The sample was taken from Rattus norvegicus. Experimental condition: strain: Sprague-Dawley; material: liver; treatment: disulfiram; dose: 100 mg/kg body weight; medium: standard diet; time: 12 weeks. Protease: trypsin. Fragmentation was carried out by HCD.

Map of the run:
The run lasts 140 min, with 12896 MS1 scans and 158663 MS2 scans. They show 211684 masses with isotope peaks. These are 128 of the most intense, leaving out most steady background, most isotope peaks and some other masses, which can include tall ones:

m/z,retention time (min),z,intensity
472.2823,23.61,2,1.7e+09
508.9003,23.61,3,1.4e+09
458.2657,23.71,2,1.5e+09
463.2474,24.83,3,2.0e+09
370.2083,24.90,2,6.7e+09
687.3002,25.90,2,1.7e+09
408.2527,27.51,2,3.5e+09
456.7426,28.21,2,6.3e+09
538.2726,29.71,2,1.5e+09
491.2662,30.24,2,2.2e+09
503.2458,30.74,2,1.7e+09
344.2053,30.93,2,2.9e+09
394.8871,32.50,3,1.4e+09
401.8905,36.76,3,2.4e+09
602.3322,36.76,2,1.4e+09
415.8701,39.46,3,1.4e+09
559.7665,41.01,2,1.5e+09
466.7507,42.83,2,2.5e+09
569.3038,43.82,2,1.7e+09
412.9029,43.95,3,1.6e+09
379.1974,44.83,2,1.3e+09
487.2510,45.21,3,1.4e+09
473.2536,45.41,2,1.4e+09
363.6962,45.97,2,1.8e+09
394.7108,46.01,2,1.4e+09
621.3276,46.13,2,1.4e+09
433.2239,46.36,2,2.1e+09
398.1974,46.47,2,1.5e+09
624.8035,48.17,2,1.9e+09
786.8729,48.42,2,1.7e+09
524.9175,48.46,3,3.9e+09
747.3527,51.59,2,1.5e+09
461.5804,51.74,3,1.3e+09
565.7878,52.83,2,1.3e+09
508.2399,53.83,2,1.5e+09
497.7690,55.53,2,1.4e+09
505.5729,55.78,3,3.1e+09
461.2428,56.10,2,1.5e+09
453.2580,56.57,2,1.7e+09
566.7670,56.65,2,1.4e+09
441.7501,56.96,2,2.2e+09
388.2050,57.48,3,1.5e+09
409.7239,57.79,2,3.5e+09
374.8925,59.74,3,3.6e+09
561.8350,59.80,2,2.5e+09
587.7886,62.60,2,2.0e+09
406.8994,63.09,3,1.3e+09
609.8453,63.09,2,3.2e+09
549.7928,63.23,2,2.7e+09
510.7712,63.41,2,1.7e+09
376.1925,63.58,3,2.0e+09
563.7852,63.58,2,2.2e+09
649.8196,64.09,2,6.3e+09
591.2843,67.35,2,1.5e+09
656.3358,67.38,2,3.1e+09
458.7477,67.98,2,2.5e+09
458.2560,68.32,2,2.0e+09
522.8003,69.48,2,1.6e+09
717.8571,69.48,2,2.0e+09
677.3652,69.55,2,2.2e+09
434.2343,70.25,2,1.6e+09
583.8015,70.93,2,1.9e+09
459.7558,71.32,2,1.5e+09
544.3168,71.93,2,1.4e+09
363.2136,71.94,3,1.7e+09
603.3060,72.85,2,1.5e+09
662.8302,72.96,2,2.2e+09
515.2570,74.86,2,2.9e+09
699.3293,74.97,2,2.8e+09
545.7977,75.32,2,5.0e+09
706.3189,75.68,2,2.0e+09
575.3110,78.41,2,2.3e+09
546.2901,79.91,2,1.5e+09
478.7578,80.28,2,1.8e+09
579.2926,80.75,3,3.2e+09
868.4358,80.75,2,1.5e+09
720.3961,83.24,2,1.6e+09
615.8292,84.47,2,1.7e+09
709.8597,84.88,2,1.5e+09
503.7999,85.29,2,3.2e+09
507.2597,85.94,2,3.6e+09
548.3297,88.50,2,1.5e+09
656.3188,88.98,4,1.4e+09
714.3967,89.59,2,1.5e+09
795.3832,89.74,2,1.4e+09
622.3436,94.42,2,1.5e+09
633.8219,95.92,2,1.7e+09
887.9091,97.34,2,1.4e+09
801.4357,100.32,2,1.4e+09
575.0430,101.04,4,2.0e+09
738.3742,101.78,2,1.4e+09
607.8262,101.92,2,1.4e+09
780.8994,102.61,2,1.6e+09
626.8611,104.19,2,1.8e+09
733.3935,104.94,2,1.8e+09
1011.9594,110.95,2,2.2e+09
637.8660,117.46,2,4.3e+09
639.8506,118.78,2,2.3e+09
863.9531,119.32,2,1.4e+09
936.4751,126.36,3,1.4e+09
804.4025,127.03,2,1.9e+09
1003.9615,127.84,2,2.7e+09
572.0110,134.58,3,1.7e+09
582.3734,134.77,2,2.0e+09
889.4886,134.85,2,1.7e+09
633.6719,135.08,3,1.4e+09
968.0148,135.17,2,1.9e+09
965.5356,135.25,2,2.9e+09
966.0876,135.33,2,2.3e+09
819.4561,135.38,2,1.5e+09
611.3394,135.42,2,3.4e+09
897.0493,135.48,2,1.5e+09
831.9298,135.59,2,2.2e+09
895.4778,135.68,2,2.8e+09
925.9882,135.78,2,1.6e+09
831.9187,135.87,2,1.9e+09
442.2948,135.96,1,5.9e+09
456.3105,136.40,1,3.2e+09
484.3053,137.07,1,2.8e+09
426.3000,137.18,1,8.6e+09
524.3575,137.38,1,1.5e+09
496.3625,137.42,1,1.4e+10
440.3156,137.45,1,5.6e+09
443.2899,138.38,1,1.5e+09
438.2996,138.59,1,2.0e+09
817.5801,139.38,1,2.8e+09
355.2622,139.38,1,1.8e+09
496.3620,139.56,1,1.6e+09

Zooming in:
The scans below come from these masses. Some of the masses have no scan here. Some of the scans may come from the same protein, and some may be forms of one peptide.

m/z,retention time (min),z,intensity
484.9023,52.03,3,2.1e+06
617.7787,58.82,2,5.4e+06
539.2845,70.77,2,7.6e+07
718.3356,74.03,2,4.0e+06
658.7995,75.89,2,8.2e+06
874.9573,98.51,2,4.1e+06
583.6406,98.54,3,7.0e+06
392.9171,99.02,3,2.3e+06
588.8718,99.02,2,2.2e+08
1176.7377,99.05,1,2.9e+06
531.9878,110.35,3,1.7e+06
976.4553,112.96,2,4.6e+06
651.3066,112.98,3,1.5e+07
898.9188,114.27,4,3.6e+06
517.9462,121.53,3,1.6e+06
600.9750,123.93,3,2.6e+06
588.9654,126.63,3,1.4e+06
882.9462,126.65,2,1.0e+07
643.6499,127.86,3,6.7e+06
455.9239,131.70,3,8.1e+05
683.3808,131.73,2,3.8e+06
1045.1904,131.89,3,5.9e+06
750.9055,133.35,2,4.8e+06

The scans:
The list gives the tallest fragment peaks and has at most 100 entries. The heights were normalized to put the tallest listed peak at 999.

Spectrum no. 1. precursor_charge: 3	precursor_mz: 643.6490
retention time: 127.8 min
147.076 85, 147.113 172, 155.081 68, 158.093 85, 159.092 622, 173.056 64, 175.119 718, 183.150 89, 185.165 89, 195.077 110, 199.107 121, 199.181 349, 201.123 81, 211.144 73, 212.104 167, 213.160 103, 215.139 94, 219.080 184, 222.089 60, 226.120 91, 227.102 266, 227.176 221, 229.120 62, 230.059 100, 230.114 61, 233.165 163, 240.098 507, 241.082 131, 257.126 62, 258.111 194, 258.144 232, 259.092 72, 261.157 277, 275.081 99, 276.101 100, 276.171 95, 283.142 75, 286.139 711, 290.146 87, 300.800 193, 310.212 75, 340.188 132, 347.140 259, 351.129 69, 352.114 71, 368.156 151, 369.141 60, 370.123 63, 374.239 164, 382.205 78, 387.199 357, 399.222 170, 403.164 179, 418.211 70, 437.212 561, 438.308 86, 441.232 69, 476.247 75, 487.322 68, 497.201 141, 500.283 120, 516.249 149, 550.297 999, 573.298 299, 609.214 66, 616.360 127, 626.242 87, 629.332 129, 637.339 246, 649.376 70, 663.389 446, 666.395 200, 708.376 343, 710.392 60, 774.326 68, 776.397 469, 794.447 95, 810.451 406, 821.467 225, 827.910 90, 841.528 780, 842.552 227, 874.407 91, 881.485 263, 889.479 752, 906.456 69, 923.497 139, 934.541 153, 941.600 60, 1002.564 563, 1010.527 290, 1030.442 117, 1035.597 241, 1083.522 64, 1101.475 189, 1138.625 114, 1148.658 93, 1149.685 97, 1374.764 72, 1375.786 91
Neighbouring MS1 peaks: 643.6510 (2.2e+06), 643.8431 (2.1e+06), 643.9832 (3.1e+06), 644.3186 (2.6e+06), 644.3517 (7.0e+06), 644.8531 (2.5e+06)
Possible sequences: {"EQQEEFKEAFLLFDR": "99%"}
Protein: Myosin light chain 1/3, skeletal muscle isoform (Myl1, P02600)
Annotated peaks:
550.297,y4
175.119,y1
437.212,y3
240.098,b2-H2O
663.389,y5
810.451,y6
1010.527,y8
881.485,y7
258.111,b2
1101.475,b9-H2O
368.156,b3-H2O
497.201,b4-H2O
241.082,b2-NH3
1030.442,b8-H2O
1138.625,y9
827.910,y13-NH3++
290.146,y2
626.242,b5-H2O
158.093,y1-NH3
476.247,FKEA internal
230.114,a2
369.141,b3-NH3
Likely co-fragmented peptide: DGIILC[Carbamidomethyl]ELINK [z=2] - y1 147.113, b2 173.056, y2 261.157, b3 286.139, y3 374.239, b4 399.222, y4 487.322, y6 776.397, y7 889.479, y8 1002.564

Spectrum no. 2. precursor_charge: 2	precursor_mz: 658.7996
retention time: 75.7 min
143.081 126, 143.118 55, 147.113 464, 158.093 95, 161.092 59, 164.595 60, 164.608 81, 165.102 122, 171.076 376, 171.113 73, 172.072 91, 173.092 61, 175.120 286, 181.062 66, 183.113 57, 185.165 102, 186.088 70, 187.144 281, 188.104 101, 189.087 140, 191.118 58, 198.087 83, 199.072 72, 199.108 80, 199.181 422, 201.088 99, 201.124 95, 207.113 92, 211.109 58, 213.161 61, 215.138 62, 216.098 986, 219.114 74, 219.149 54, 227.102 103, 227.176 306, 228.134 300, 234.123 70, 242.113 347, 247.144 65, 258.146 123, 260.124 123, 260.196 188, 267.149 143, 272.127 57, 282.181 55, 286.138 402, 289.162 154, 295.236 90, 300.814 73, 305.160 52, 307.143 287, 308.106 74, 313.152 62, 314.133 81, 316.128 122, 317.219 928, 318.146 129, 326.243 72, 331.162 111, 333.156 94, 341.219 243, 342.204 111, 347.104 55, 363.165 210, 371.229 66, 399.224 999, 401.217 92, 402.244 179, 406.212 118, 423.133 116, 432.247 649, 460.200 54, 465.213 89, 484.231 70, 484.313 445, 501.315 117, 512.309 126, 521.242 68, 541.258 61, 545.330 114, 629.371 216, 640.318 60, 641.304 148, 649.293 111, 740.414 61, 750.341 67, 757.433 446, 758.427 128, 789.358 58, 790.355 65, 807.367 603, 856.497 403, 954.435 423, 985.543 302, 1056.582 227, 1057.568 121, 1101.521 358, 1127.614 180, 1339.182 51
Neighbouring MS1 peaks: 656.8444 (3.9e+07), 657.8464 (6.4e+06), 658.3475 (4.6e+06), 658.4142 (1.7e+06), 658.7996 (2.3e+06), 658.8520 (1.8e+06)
Possible sequences: {"TNFFGTQDVC[Carbamidomethyl]K": "99%"}
Protein: Carbonyl reductase [NADPH] 1 (Cbr1, P47727)
Annotated peaks:
216.098,b2
807.367,y7
147.113,y1
954.435,y8
307.143,y2
363.165,b3
406.212,y3
649.293,y5
188.104,a2
198.087,b2-H2O
199.072,b2-NH3
521.242,y4
750.341,y6
789.358,y7-H2O

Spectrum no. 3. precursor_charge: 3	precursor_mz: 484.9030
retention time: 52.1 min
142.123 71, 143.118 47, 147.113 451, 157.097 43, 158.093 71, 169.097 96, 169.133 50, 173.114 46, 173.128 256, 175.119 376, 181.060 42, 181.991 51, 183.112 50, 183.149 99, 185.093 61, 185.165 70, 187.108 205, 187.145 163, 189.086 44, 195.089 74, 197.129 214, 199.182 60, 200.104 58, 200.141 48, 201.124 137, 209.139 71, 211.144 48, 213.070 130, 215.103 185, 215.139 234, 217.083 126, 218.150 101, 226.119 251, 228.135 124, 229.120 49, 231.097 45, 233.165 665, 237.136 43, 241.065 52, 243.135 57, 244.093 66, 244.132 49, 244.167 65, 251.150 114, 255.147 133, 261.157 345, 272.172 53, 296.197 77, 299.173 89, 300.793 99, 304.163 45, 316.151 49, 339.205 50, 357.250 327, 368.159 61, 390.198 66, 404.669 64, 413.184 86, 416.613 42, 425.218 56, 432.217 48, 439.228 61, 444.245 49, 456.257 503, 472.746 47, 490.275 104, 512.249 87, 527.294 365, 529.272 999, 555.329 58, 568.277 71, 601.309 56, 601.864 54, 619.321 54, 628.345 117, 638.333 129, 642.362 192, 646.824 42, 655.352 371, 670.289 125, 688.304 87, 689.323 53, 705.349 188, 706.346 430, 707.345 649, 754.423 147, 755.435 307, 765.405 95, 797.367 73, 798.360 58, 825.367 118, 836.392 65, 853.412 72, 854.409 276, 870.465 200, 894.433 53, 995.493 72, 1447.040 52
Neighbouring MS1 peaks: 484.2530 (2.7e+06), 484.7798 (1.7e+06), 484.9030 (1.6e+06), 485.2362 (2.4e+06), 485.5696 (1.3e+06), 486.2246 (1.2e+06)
Possible sequences: {"C[Carbamidomethyl]PSITEHVPQER": "99%"}
Protein: a variant or close relative of Lanosterol synthase (Lss, P48450)
Annotated peaks:
529.272,y4
175.119,y1
638.333,y11-NH3++
670.289,b6-H2O
825.367,b7
628.345,y5
765.405,y6
512.249,y4-NH3
688.304,b6
413.184,b7++
797.367,a7
995.493,y8
158.093,y1-NH3
894.433,y7
432.217,y3
304.163,y2
646.824,y11++
Likely co-fragmented peptide: LTVQAPPSR [z=2] - b2 215.139, y4 456.257, y5 527.294, y6 655.352, y7 754.423

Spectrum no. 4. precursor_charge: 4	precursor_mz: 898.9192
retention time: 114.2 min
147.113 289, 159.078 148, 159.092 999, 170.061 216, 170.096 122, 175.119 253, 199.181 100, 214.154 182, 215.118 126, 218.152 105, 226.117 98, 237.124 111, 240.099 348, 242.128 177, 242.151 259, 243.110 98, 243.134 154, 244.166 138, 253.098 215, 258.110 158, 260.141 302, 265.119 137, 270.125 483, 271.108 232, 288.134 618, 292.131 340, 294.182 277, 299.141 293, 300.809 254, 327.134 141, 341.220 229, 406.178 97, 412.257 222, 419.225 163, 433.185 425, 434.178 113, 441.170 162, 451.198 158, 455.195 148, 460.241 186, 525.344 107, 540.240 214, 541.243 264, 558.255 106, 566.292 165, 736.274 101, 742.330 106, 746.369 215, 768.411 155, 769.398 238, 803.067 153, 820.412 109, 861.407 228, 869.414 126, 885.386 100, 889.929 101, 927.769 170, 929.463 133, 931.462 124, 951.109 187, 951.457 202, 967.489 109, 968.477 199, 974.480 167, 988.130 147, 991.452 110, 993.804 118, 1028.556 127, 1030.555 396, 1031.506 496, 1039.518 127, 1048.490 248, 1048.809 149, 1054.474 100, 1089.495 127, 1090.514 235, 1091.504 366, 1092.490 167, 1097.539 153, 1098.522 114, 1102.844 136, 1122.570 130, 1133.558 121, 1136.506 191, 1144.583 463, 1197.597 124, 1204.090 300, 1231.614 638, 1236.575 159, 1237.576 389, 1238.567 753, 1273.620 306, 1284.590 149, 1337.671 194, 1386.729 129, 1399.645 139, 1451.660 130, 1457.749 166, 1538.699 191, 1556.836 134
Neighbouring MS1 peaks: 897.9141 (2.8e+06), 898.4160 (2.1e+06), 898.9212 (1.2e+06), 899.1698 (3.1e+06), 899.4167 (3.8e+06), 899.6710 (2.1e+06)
Possible sequences: {"WTYYQAEEDPGREQTGLEAHSLGLDTTSYFK": "90%"}
Protein: Lanosterol synthase (Lss, P48450)
Annotated peaks:
159.092,immonium W
1231.614,y11
288.134,b2
1031.506,y9
270.125,b2-H2O
1144.583,y10
433.185,b3-H2O
260.141,a2
1204.090,y22++
147.113,y1
294.182,y2
861.407,y7
746.369,y6
951.109,y26+++
974.480,y8
451.198,b3
803.067,y22+++
455.195,YYQ internal
993.804,y27+++
742.330,b5

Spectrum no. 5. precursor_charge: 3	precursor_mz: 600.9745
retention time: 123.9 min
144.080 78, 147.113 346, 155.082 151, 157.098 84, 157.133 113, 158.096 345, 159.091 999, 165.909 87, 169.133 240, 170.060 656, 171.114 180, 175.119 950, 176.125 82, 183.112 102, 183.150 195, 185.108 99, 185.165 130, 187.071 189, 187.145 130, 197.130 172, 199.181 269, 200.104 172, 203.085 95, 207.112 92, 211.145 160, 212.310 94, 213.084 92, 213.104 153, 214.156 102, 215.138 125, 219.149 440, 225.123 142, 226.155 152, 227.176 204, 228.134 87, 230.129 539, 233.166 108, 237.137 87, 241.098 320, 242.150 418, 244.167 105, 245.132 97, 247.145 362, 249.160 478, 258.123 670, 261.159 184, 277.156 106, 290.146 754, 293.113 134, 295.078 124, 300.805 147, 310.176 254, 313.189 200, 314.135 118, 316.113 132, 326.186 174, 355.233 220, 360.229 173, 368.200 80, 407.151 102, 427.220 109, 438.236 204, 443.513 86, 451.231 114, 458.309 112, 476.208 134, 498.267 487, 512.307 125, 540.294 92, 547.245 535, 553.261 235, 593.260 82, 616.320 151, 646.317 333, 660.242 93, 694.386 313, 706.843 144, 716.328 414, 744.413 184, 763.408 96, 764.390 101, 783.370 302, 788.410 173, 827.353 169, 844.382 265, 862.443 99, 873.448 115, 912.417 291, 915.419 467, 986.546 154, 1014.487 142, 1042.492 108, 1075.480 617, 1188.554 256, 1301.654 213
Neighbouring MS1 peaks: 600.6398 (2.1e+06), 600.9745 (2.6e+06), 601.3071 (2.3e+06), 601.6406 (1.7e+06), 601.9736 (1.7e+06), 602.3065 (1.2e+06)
Possible sequences: {"WAIQLLYEHVAADDR isolated at M+1": "99%"}
Protein: Lanosterol synthase (Lss, P48450)
Annotated peaks:
159.091,immonium W
175.119,y1
290.146,y2
258.123,b2
1075.480,y9
230.129,a2
547.245,y5
242.150,VAA internal
646.317,y6
783.370,y7
912.417,y8
1188.554,y10
355.233,IQL internal
1301.654,y11
313.189,AIQ internal
706.843,y12-NH3++
476.208,y4

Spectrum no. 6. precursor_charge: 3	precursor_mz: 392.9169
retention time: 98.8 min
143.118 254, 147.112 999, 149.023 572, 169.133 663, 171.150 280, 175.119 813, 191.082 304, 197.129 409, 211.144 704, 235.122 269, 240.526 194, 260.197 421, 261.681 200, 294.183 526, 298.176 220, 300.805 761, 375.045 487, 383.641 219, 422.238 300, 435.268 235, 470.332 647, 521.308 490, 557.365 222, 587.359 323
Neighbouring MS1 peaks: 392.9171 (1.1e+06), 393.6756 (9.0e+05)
Possible sequences: {"VPPVQVSPLIK": "99%"}
Protein: ATP synthase F(0) complex subunit e, mitochondrial (Atp5me, P29419)
Annotated peaks:
147.112,y1
211.144,PL internal
169.133,a2
470.332,y4
294.183,b3
521.308,b5
260.197,y2
197.129,b2
422.238,PPVQ internal
557.365,y5
298.176,SPL internal

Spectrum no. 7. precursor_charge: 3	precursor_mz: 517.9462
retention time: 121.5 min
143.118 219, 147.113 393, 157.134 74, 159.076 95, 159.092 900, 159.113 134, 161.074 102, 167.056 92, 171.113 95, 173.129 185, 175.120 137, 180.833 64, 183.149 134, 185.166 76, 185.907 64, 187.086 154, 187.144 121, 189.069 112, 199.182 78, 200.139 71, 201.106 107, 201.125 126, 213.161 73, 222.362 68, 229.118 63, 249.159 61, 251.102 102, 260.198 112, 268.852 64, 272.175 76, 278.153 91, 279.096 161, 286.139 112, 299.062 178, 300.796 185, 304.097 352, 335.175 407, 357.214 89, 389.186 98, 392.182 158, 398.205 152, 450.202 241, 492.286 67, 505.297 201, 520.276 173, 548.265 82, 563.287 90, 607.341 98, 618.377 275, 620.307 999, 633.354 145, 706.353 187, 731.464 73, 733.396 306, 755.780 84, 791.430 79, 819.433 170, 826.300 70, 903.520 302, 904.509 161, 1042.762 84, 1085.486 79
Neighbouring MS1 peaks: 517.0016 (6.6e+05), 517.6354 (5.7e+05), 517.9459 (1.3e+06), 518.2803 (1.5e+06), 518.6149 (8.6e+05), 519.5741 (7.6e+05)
Possible sequences: {"IKDYLWLGLDGMK": "99%"}
Protein: Lanosterol synthase (Lss, P48450)
Annotated peaks:
620.307,y6
159.092,immonium W
335.175,y3
147.113,y1
304.097,DGM internal
733.396,y7
450.202,y4
520.276,b4
819.433,b6
392.182,DYL internal
633.354,b5
286.139,GLD internal
278.153,y2
563.287,y5
357.214,b3

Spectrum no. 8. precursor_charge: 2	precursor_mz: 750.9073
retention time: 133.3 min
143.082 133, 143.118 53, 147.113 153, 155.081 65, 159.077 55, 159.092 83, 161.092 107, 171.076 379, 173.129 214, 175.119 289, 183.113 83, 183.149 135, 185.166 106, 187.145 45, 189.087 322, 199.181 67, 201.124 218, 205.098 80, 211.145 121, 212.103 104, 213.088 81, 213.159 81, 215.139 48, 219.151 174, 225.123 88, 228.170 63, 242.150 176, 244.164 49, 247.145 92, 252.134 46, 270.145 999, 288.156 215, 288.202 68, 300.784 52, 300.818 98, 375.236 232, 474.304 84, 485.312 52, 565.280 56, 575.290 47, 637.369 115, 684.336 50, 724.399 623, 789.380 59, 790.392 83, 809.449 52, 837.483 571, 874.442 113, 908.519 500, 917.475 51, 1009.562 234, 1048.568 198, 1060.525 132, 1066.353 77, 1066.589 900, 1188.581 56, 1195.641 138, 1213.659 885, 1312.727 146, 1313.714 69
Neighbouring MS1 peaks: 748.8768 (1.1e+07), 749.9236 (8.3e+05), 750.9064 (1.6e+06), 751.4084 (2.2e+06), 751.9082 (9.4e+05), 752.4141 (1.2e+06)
Possible sequences: {"STVFGTALSYVSLR": "99%"}
Protein: Lanosterol synthase (Lss, P48450)
Annotated peaks:
270.145,b3-H2O
1066.589,y10
1213.659,y11
724.399,y6
837.483,y7
908.519,y8
171.076,b2-H2O
189.087,b2
175.119,y1
1009.562,y9
375.236,y3
201.124,TV internal
288.156,b3
173.129,TV-CO internal
219.151,VF-CO internal
1312.727,y12
1195.641,y11-H2O
637.369,y5
161.092,a2
247.145,VF internal
474.304,y4
183.113,TV-H2O internal
205.098,FG internal
288.202,y2
159.077,GT internal

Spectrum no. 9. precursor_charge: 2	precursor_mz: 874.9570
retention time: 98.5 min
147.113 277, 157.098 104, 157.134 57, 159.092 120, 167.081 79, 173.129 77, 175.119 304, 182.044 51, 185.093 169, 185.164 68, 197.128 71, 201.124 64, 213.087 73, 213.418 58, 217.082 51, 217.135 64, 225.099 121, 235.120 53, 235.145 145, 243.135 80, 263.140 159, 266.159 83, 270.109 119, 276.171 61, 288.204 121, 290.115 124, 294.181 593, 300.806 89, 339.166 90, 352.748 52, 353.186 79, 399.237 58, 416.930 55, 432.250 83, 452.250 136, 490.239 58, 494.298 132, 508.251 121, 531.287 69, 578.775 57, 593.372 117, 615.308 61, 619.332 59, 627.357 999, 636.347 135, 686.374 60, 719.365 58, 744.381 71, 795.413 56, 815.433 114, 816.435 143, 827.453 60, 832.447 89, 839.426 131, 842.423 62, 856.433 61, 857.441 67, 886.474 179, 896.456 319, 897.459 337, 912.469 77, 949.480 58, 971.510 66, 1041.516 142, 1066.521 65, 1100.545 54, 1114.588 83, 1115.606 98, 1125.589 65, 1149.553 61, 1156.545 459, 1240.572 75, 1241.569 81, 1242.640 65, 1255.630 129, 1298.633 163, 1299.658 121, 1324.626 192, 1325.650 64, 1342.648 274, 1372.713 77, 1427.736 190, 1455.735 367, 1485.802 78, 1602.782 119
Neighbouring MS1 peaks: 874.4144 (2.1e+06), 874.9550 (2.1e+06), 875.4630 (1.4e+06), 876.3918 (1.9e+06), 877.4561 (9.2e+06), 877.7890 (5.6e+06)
Possible sequences: {"IERELAEAEDVSIFK": "99%"}
Protein: ATP synthase F(0) complex subunit e, mitochondrial (Atp5me, P29419)
Annotated peaks:
294.181,y2
1156.545,b10
1455.735,b13
147.113,y1
1342.648,b12
1324.626,b12-H2O
1427.736,a13
1041.516,b9
494.298,y4
1255.630,b11
1602.782,b14
593.372,y5
243.135,b2
912.469,b8
276.171,y2-H2O
399.237,b3
719.365,b13-H2O++
578.775,b10++

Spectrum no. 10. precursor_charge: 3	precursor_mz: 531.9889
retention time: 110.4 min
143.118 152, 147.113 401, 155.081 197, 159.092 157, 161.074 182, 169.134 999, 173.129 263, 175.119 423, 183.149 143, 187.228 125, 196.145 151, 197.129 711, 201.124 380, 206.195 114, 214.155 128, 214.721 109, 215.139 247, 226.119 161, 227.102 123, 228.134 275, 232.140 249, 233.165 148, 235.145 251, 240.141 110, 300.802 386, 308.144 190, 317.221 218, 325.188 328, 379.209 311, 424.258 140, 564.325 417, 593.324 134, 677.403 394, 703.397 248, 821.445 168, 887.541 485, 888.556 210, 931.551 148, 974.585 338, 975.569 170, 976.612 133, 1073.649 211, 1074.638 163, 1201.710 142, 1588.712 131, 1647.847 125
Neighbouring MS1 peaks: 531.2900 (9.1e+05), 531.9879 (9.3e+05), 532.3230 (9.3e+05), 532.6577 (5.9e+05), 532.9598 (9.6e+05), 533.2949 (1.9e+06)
Compared with scan 6, this peptide measures about 417.22 Da heavier. The peaks in common include scan 6's b2. Moved by the same mass: that scan's y1 to 564.325 (y4 here), y2 to 677.403 (y5 here), y4 to 887.541 (y7 here), y5 to 974.585 (y8 here).
Possible sequences: {"VPPVQVSPLIK[Carbamidomethyl]FGR": "90%"}
Protein: ATP synthase F(0) complex subunit e, mitochondrial (Atp5me, P29419)
Annotated peaks:
169.134,a2
197.129,b2
887.541,y7
175.119,y1
564.325,y4
677.403,y5
974.585,y8
325.188,PVQ internal
379.209,y3
228.134,VQ internal
232.140,y2
1073.649,y9
1201.710,y10
424.258,PVQV internal

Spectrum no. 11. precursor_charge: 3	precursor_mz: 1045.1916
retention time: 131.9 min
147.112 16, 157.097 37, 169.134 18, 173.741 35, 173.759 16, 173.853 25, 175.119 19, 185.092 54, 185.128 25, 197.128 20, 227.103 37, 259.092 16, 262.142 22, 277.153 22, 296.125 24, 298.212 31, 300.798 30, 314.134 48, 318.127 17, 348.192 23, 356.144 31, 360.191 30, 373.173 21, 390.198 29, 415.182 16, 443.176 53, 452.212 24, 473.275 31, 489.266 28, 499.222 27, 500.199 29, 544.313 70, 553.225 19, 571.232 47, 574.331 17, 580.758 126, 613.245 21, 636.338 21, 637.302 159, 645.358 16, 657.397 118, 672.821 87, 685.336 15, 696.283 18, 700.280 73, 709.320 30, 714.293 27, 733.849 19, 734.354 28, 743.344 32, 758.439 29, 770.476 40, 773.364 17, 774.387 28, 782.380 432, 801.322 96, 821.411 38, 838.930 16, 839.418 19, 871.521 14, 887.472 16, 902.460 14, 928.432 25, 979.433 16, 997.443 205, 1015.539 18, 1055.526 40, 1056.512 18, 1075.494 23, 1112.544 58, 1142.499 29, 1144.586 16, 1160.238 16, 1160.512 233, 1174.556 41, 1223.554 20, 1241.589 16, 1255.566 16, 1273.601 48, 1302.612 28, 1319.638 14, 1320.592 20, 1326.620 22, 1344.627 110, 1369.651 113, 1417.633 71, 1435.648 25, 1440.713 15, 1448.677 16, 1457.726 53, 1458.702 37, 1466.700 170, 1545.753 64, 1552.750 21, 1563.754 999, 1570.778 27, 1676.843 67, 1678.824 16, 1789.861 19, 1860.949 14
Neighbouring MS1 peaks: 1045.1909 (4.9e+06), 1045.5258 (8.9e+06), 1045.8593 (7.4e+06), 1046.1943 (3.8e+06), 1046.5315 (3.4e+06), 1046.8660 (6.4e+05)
Possible sequences: {"SPEEGAETPVYLALLPPGAEGPHGQFVQDK": "80%", "PSEEGAETPVYLALLPPGAEGPHGQFVQDK": "15%"}
The peaks leave doubt about the order of one residue pair.
Protein: Carbonyl reductase [NADPH] 1 (Cbr1, P47727), if the peptide is right
Annotated peaks, assuming the first:
1563.754,y15
782.380,y15++
1160.512,b11
997.443,b10
1466.700,y14
657.397,PVYLAL internal
1369.651,y13
1344.627,b13
801.322,b8
700.280,b7
544.313,PVYLA internal
1676.843,y16
1545.753,y15-H2O
1112.544,y10
185.092,b2
1457.726,b14
443.176,b4
1273.601,b12
314.134,b3
571.232,b6
1055.526,y9
821.411,y7
157.097,a2
227.103,PE internal
298.212,LAL internal
356.144,PEE internal
473.275,PVYL internal
360.191,PVY internal
390.198,y3
1142.499,b11-H2O
500.199,b5
489.266,y4
734.354,y14++ M+1
1570.778,b15
185.128,LA internal
452.212,PPGAE internal
296.125,b3-H2O
348.192,YLA internal
277.153,YL internal
262.142,y2
1326.620,b13-H2O
613.245,PEEGAE internal
636.338,y5
373.173,y3-NH3
197.128,PV internal
553.225,b6-H2O
733.849,y14++
169.134,PV-CO internal
773.364,y15-H2O++
838.930,y16++
415.182,a4
259.092,EE internal
1241.589,y11
147.112,y1
1255.566,b12-H2O
1448.677,y14-H2O
979.433,b10-H2O
685.336,y13++
1860.949,y18

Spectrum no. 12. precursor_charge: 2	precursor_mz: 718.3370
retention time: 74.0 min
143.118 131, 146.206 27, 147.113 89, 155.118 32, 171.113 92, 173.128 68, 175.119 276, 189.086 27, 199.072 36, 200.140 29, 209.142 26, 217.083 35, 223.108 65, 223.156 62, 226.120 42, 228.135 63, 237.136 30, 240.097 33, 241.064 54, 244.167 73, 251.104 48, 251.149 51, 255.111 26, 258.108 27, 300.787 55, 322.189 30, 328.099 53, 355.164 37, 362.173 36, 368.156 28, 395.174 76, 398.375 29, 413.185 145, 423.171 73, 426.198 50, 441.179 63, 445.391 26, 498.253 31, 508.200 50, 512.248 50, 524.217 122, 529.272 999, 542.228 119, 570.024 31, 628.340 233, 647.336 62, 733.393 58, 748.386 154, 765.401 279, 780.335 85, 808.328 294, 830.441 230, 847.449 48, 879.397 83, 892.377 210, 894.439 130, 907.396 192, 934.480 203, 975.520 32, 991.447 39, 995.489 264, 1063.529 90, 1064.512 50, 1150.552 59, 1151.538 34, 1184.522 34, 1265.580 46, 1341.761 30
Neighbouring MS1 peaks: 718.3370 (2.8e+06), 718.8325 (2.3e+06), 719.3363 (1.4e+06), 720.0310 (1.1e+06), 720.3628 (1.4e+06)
Relative to scan 3, the neutral mass is about 17.03 Da lighter. Recurring here: scan 3's y1, y4, y5, y6, y7 and y8. Shifted by that mass: scan 3's b7 to 808.328.
Possible sequences: {"C[Pyro-carbamidomethyl]PSITEHVPQER": "75%", "none of these": "25%"}
Protein: a variant or close relative of Lanosterol synthase (Lss, P48450), if the peptide is right
Annotated peaks:
529.272,y4
808.328,b7
765.401,y6
175.119,y1
995.489,y8
628.340,y5
907.396,b8
413.185,a4
894.439,y7
524.217,b5-H2O
542.228,b5
780.335,a7
879.397,a8
423.171,b4-H2O
441.179,b4
241.064,b2
328.099,b3
512.248,y4-NH3
226.120,PQ internal
240.097,QE-H2O internal
498.253,y8++
237.136,HV internal
368.156,TEH internal
258.108,QE internal
209.142,HV-CO internal

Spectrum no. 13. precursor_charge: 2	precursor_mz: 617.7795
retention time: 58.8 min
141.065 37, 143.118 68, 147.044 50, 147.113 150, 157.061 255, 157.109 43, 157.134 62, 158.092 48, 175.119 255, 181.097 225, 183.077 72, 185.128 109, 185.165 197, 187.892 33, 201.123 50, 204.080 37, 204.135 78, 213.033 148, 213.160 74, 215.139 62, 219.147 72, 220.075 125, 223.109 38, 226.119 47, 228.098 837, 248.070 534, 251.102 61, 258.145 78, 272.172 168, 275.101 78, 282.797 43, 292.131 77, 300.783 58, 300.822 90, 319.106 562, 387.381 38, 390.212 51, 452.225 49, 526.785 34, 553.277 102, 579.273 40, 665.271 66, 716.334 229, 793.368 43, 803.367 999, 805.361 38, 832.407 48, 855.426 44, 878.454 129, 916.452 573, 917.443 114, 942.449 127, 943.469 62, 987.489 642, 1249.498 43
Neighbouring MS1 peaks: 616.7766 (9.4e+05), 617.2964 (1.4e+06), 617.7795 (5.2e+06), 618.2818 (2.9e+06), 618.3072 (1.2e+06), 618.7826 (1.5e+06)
Possible sequences: {"SC[Carbamidomethyl]AISYTNYR": "99%"}
Protein: Lanosterol synthase (Lss, P48450)
Annotated peaks:
803.367,y6
987.489,y8
916.452,y7
319.106,b3
248.070,b2
175.119,y1
716.334,y5
220.075,a2
185.128,AI internal
553.277,y4
157.134,AI-CO internal
251.102,SY internal
201.123,IS internal
452.225,y3
158.092,y1-NH3
157.109,y1-H2O
223.109,SY-CO internal

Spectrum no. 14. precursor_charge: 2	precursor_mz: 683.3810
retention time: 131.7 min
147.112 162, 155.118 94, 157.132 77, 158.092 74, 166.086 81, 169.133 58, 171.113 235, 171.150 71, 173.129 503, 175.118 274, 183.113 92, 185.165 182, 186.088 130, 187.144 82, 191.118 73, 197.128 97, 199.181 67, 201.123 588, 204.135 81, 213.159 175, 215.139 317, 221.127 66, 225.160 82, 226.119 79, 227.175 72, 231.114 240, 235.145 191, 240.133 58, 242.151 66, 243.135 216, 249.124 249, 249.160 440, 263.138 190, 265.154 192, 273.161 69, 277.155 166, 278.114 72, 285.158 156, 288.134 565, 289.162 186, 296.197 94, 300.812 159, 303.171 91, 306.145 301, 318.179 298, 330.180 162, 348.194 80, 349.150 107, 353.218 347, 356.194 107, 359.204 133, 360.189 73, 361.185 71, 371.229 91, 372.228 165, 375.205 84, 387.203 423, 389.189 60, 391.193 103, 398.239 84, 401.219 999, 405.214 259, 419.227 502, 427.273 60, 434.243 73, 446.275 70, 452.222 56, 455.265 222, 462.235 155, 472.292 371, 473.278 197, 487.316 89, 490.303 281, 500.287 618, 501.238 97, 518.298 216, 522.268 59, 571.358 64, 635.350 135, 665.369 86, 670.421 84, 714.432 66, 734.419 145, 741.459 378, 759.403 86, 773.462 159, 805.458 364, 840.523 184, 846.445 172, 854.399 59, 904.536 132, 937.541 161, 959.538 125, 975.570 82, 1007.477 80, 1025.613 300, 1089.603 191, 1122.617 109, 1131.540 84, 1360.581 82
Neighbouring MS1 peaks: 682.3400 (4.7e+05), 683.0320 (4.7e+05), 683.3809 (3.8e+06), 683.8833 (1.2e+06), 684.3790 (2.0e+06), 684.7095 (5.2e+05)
Possible sequences: {"LYNAVAVLLSM[Oxidation]R": "90%"}
Protein: a variant or close relative of Lanosterol synthase (Lss, P48450)
Annotated peaks:
249.160,a2
741.459,y7-CH4SO
805.458,y7
1025.613,y10-CH4SO
175.118,y1
1089.603,y10
840.523,y8-CH4SO
277.155,b2
462.235,b4
734.419,y6
635.350,y5
359.204,y6-NH3++
904.536,y8
391.193,b3
670.421,y6-CH4SO
975.570,y9
158.092,y1-NH3
571.358,y5-CH4SO
522.268,y4

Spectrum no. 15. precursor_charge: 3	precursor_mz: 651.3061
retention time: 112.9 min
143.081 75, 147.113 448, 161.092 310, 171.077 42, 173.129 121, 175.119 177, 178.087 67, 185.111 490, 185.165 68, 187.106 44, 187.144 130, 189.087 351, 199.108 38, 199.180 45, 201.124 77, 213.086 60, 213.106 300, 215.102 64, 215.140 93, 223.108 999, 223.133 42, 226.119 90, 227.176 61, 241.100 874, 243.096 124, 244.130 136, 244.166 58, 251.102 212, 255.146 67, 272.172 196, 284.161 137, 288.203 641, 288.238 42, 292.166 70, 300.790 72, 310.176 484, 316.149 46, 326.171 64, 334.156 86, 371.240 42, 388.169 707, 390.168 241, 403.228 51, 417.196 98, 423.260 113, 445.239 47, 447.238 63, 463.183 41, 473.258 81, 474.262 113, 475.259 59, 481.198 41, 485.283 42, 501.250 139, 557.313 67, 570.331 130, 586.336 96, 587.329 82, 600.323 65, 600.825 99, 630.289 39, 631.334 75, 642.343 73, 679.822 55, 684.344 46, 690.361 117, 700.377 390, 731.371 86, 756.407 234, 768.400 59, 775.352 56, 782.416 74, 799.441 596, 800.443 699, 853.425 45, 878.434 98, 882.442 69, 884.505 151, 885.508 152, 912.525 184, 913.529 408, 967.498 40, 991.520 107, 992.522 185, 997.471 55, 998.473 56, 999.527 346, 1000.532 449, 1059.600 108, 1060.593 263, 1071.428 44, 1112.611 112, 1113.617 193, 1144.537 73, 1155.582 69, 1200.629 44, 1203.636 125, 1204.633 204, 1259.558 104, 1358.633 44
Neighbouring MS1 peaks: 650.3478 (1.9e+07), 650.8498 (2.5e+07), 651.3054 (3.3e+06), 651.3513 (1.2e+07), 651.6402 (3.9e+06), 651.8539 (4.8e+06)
Possible sequences: {"SYETLVDFDNHLDDIR": "99%"}
Protein: ER membrane protein complex subunit 8 (Emc8, Q5FVL2)
Annotated peaks:
223.108,a2
288.203,y2
251.102,b2
175.119,y1
1259.558,y10
631.334,y5
1144.537,y9
882.442,y7
768.400,y6
998.473,y8 M+1
679.822,y11++
997.471,y8
403.228,y3
1358.633,y11
463.183,b4-H2O
630.289,y10++

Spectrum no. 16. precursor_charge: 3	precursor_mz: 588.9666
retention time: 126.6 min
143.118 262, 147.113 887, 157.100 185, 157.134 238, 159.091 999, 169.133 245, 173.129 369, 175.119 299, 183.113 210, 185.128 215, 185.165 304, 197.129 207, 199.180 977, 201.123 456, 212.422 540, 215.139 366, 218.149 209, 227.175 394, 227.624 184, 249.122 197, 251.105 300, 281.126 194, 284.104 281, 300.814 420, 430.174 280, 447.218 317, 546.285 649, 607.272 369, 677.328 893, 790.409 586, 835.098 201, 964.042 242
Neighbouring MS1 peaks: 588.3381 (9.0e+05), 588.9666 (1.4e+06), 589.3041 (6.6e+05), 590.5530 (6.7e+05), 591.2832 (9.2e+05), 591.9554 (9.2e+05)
Possible sequences: {"IAEGFSDAALIMVDNAK": "90%"}
Protein: ER membrane protein complex subunit 8 (Emc8, Q5FVL2)
Annotated peaks:
677.328,y6
147.113,y1
546.285,y5
790.409,y7
201.123,y2-NH3
447.218,y4
157.134,a2
185.128,b2
218.149,y2

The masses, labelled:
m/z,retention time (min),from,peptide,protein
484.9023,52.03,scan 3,C[Carbamidomethyl]PSITEHVPQER,a variant or close relative of Lss
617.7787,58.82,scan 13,SC[Carbamidomethyl]AISYTNYR,Lss
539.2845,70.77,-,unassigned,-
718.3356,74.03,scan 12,C[Pyro-carbamidomethyl]PSITEHVPQER (uncertain),"a variant or close relative of Lss, if the peptide is right"
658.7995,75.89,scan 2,TNFFGTQDVC[Carbamidomethyl]K,Cbr1
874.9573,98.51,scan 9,IERELAEAEDVSIFK,Atp5me
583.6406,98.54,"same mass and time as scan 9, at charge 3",IERELAEAEDVSIFK,Atp5me
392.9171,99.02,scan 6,VPPVQVSPLIK,Atp5me
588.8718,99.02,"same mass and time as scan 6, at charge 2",VPPVQVSPLIK,Atp5me
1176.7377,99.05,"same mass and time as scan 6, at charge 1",VPPVQVSPLIK,Atp5me
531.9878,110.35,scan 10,VPPVQVSPLIK[Carbamidomethyl]FGR,Atp5me
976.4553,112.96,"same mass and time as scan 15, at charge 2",SYETLVDFDNHLDDIR,Emc8
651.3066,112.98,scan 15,SYETLVDFDNHLDDIR,Emc8
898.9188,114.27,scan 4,WTYYQAEEDPGREQTGLEAHSLGLDTTSYFK,Lss
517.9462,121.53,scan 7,IKDYLWLGLDGMK,Lss
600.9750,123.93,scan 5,WAIQLLYEHVAADDR isolated at M+1,Lss
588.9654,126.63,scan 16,IAEGFSDAALIMVDNAK,Emc8
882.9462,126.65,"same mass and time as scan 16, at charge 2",IAEGFSDAALIMVDNAK,Emc8
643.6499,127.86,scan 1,EQQEEFKEAFLLFDR,Myl1
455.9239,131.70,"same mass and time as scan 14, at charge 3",LYNAVAVLLSM[Oxidation]R,a variant or close relative of Lss
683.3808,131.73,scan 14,LYNAVAVLLSM[Oxidation]R,a variant or close relative of Lss
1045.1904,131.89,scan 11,SPEEGAETPVYLALLPPGAEGPHGQFVQDK (uncertain),"Cbr1, if the peptide is right"
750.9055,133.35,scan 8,STVFGTALSYVSLR,Lss

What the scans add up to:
- Scans 3, 4, 5, 7, 8, 13 and 14: 7 peptides of Lanosterol synthase (Lss, P48450) or of its close relatives. Scan 12 may belong here too.
- Scans 6, 9 and 10: 3 peptides of ATP synthase F(0) complex subunit e, mitochondrial (Atp5me, P29419). These scans cover residues 2-15 and 57-71 of its 71 residues.
- Scans 15 and 16: 2 peptides of ER membrane protein complex subunit 8 (Emc8, Q5FVL2). These scans cover residues 112-128 and 176-191 of its 207 residues.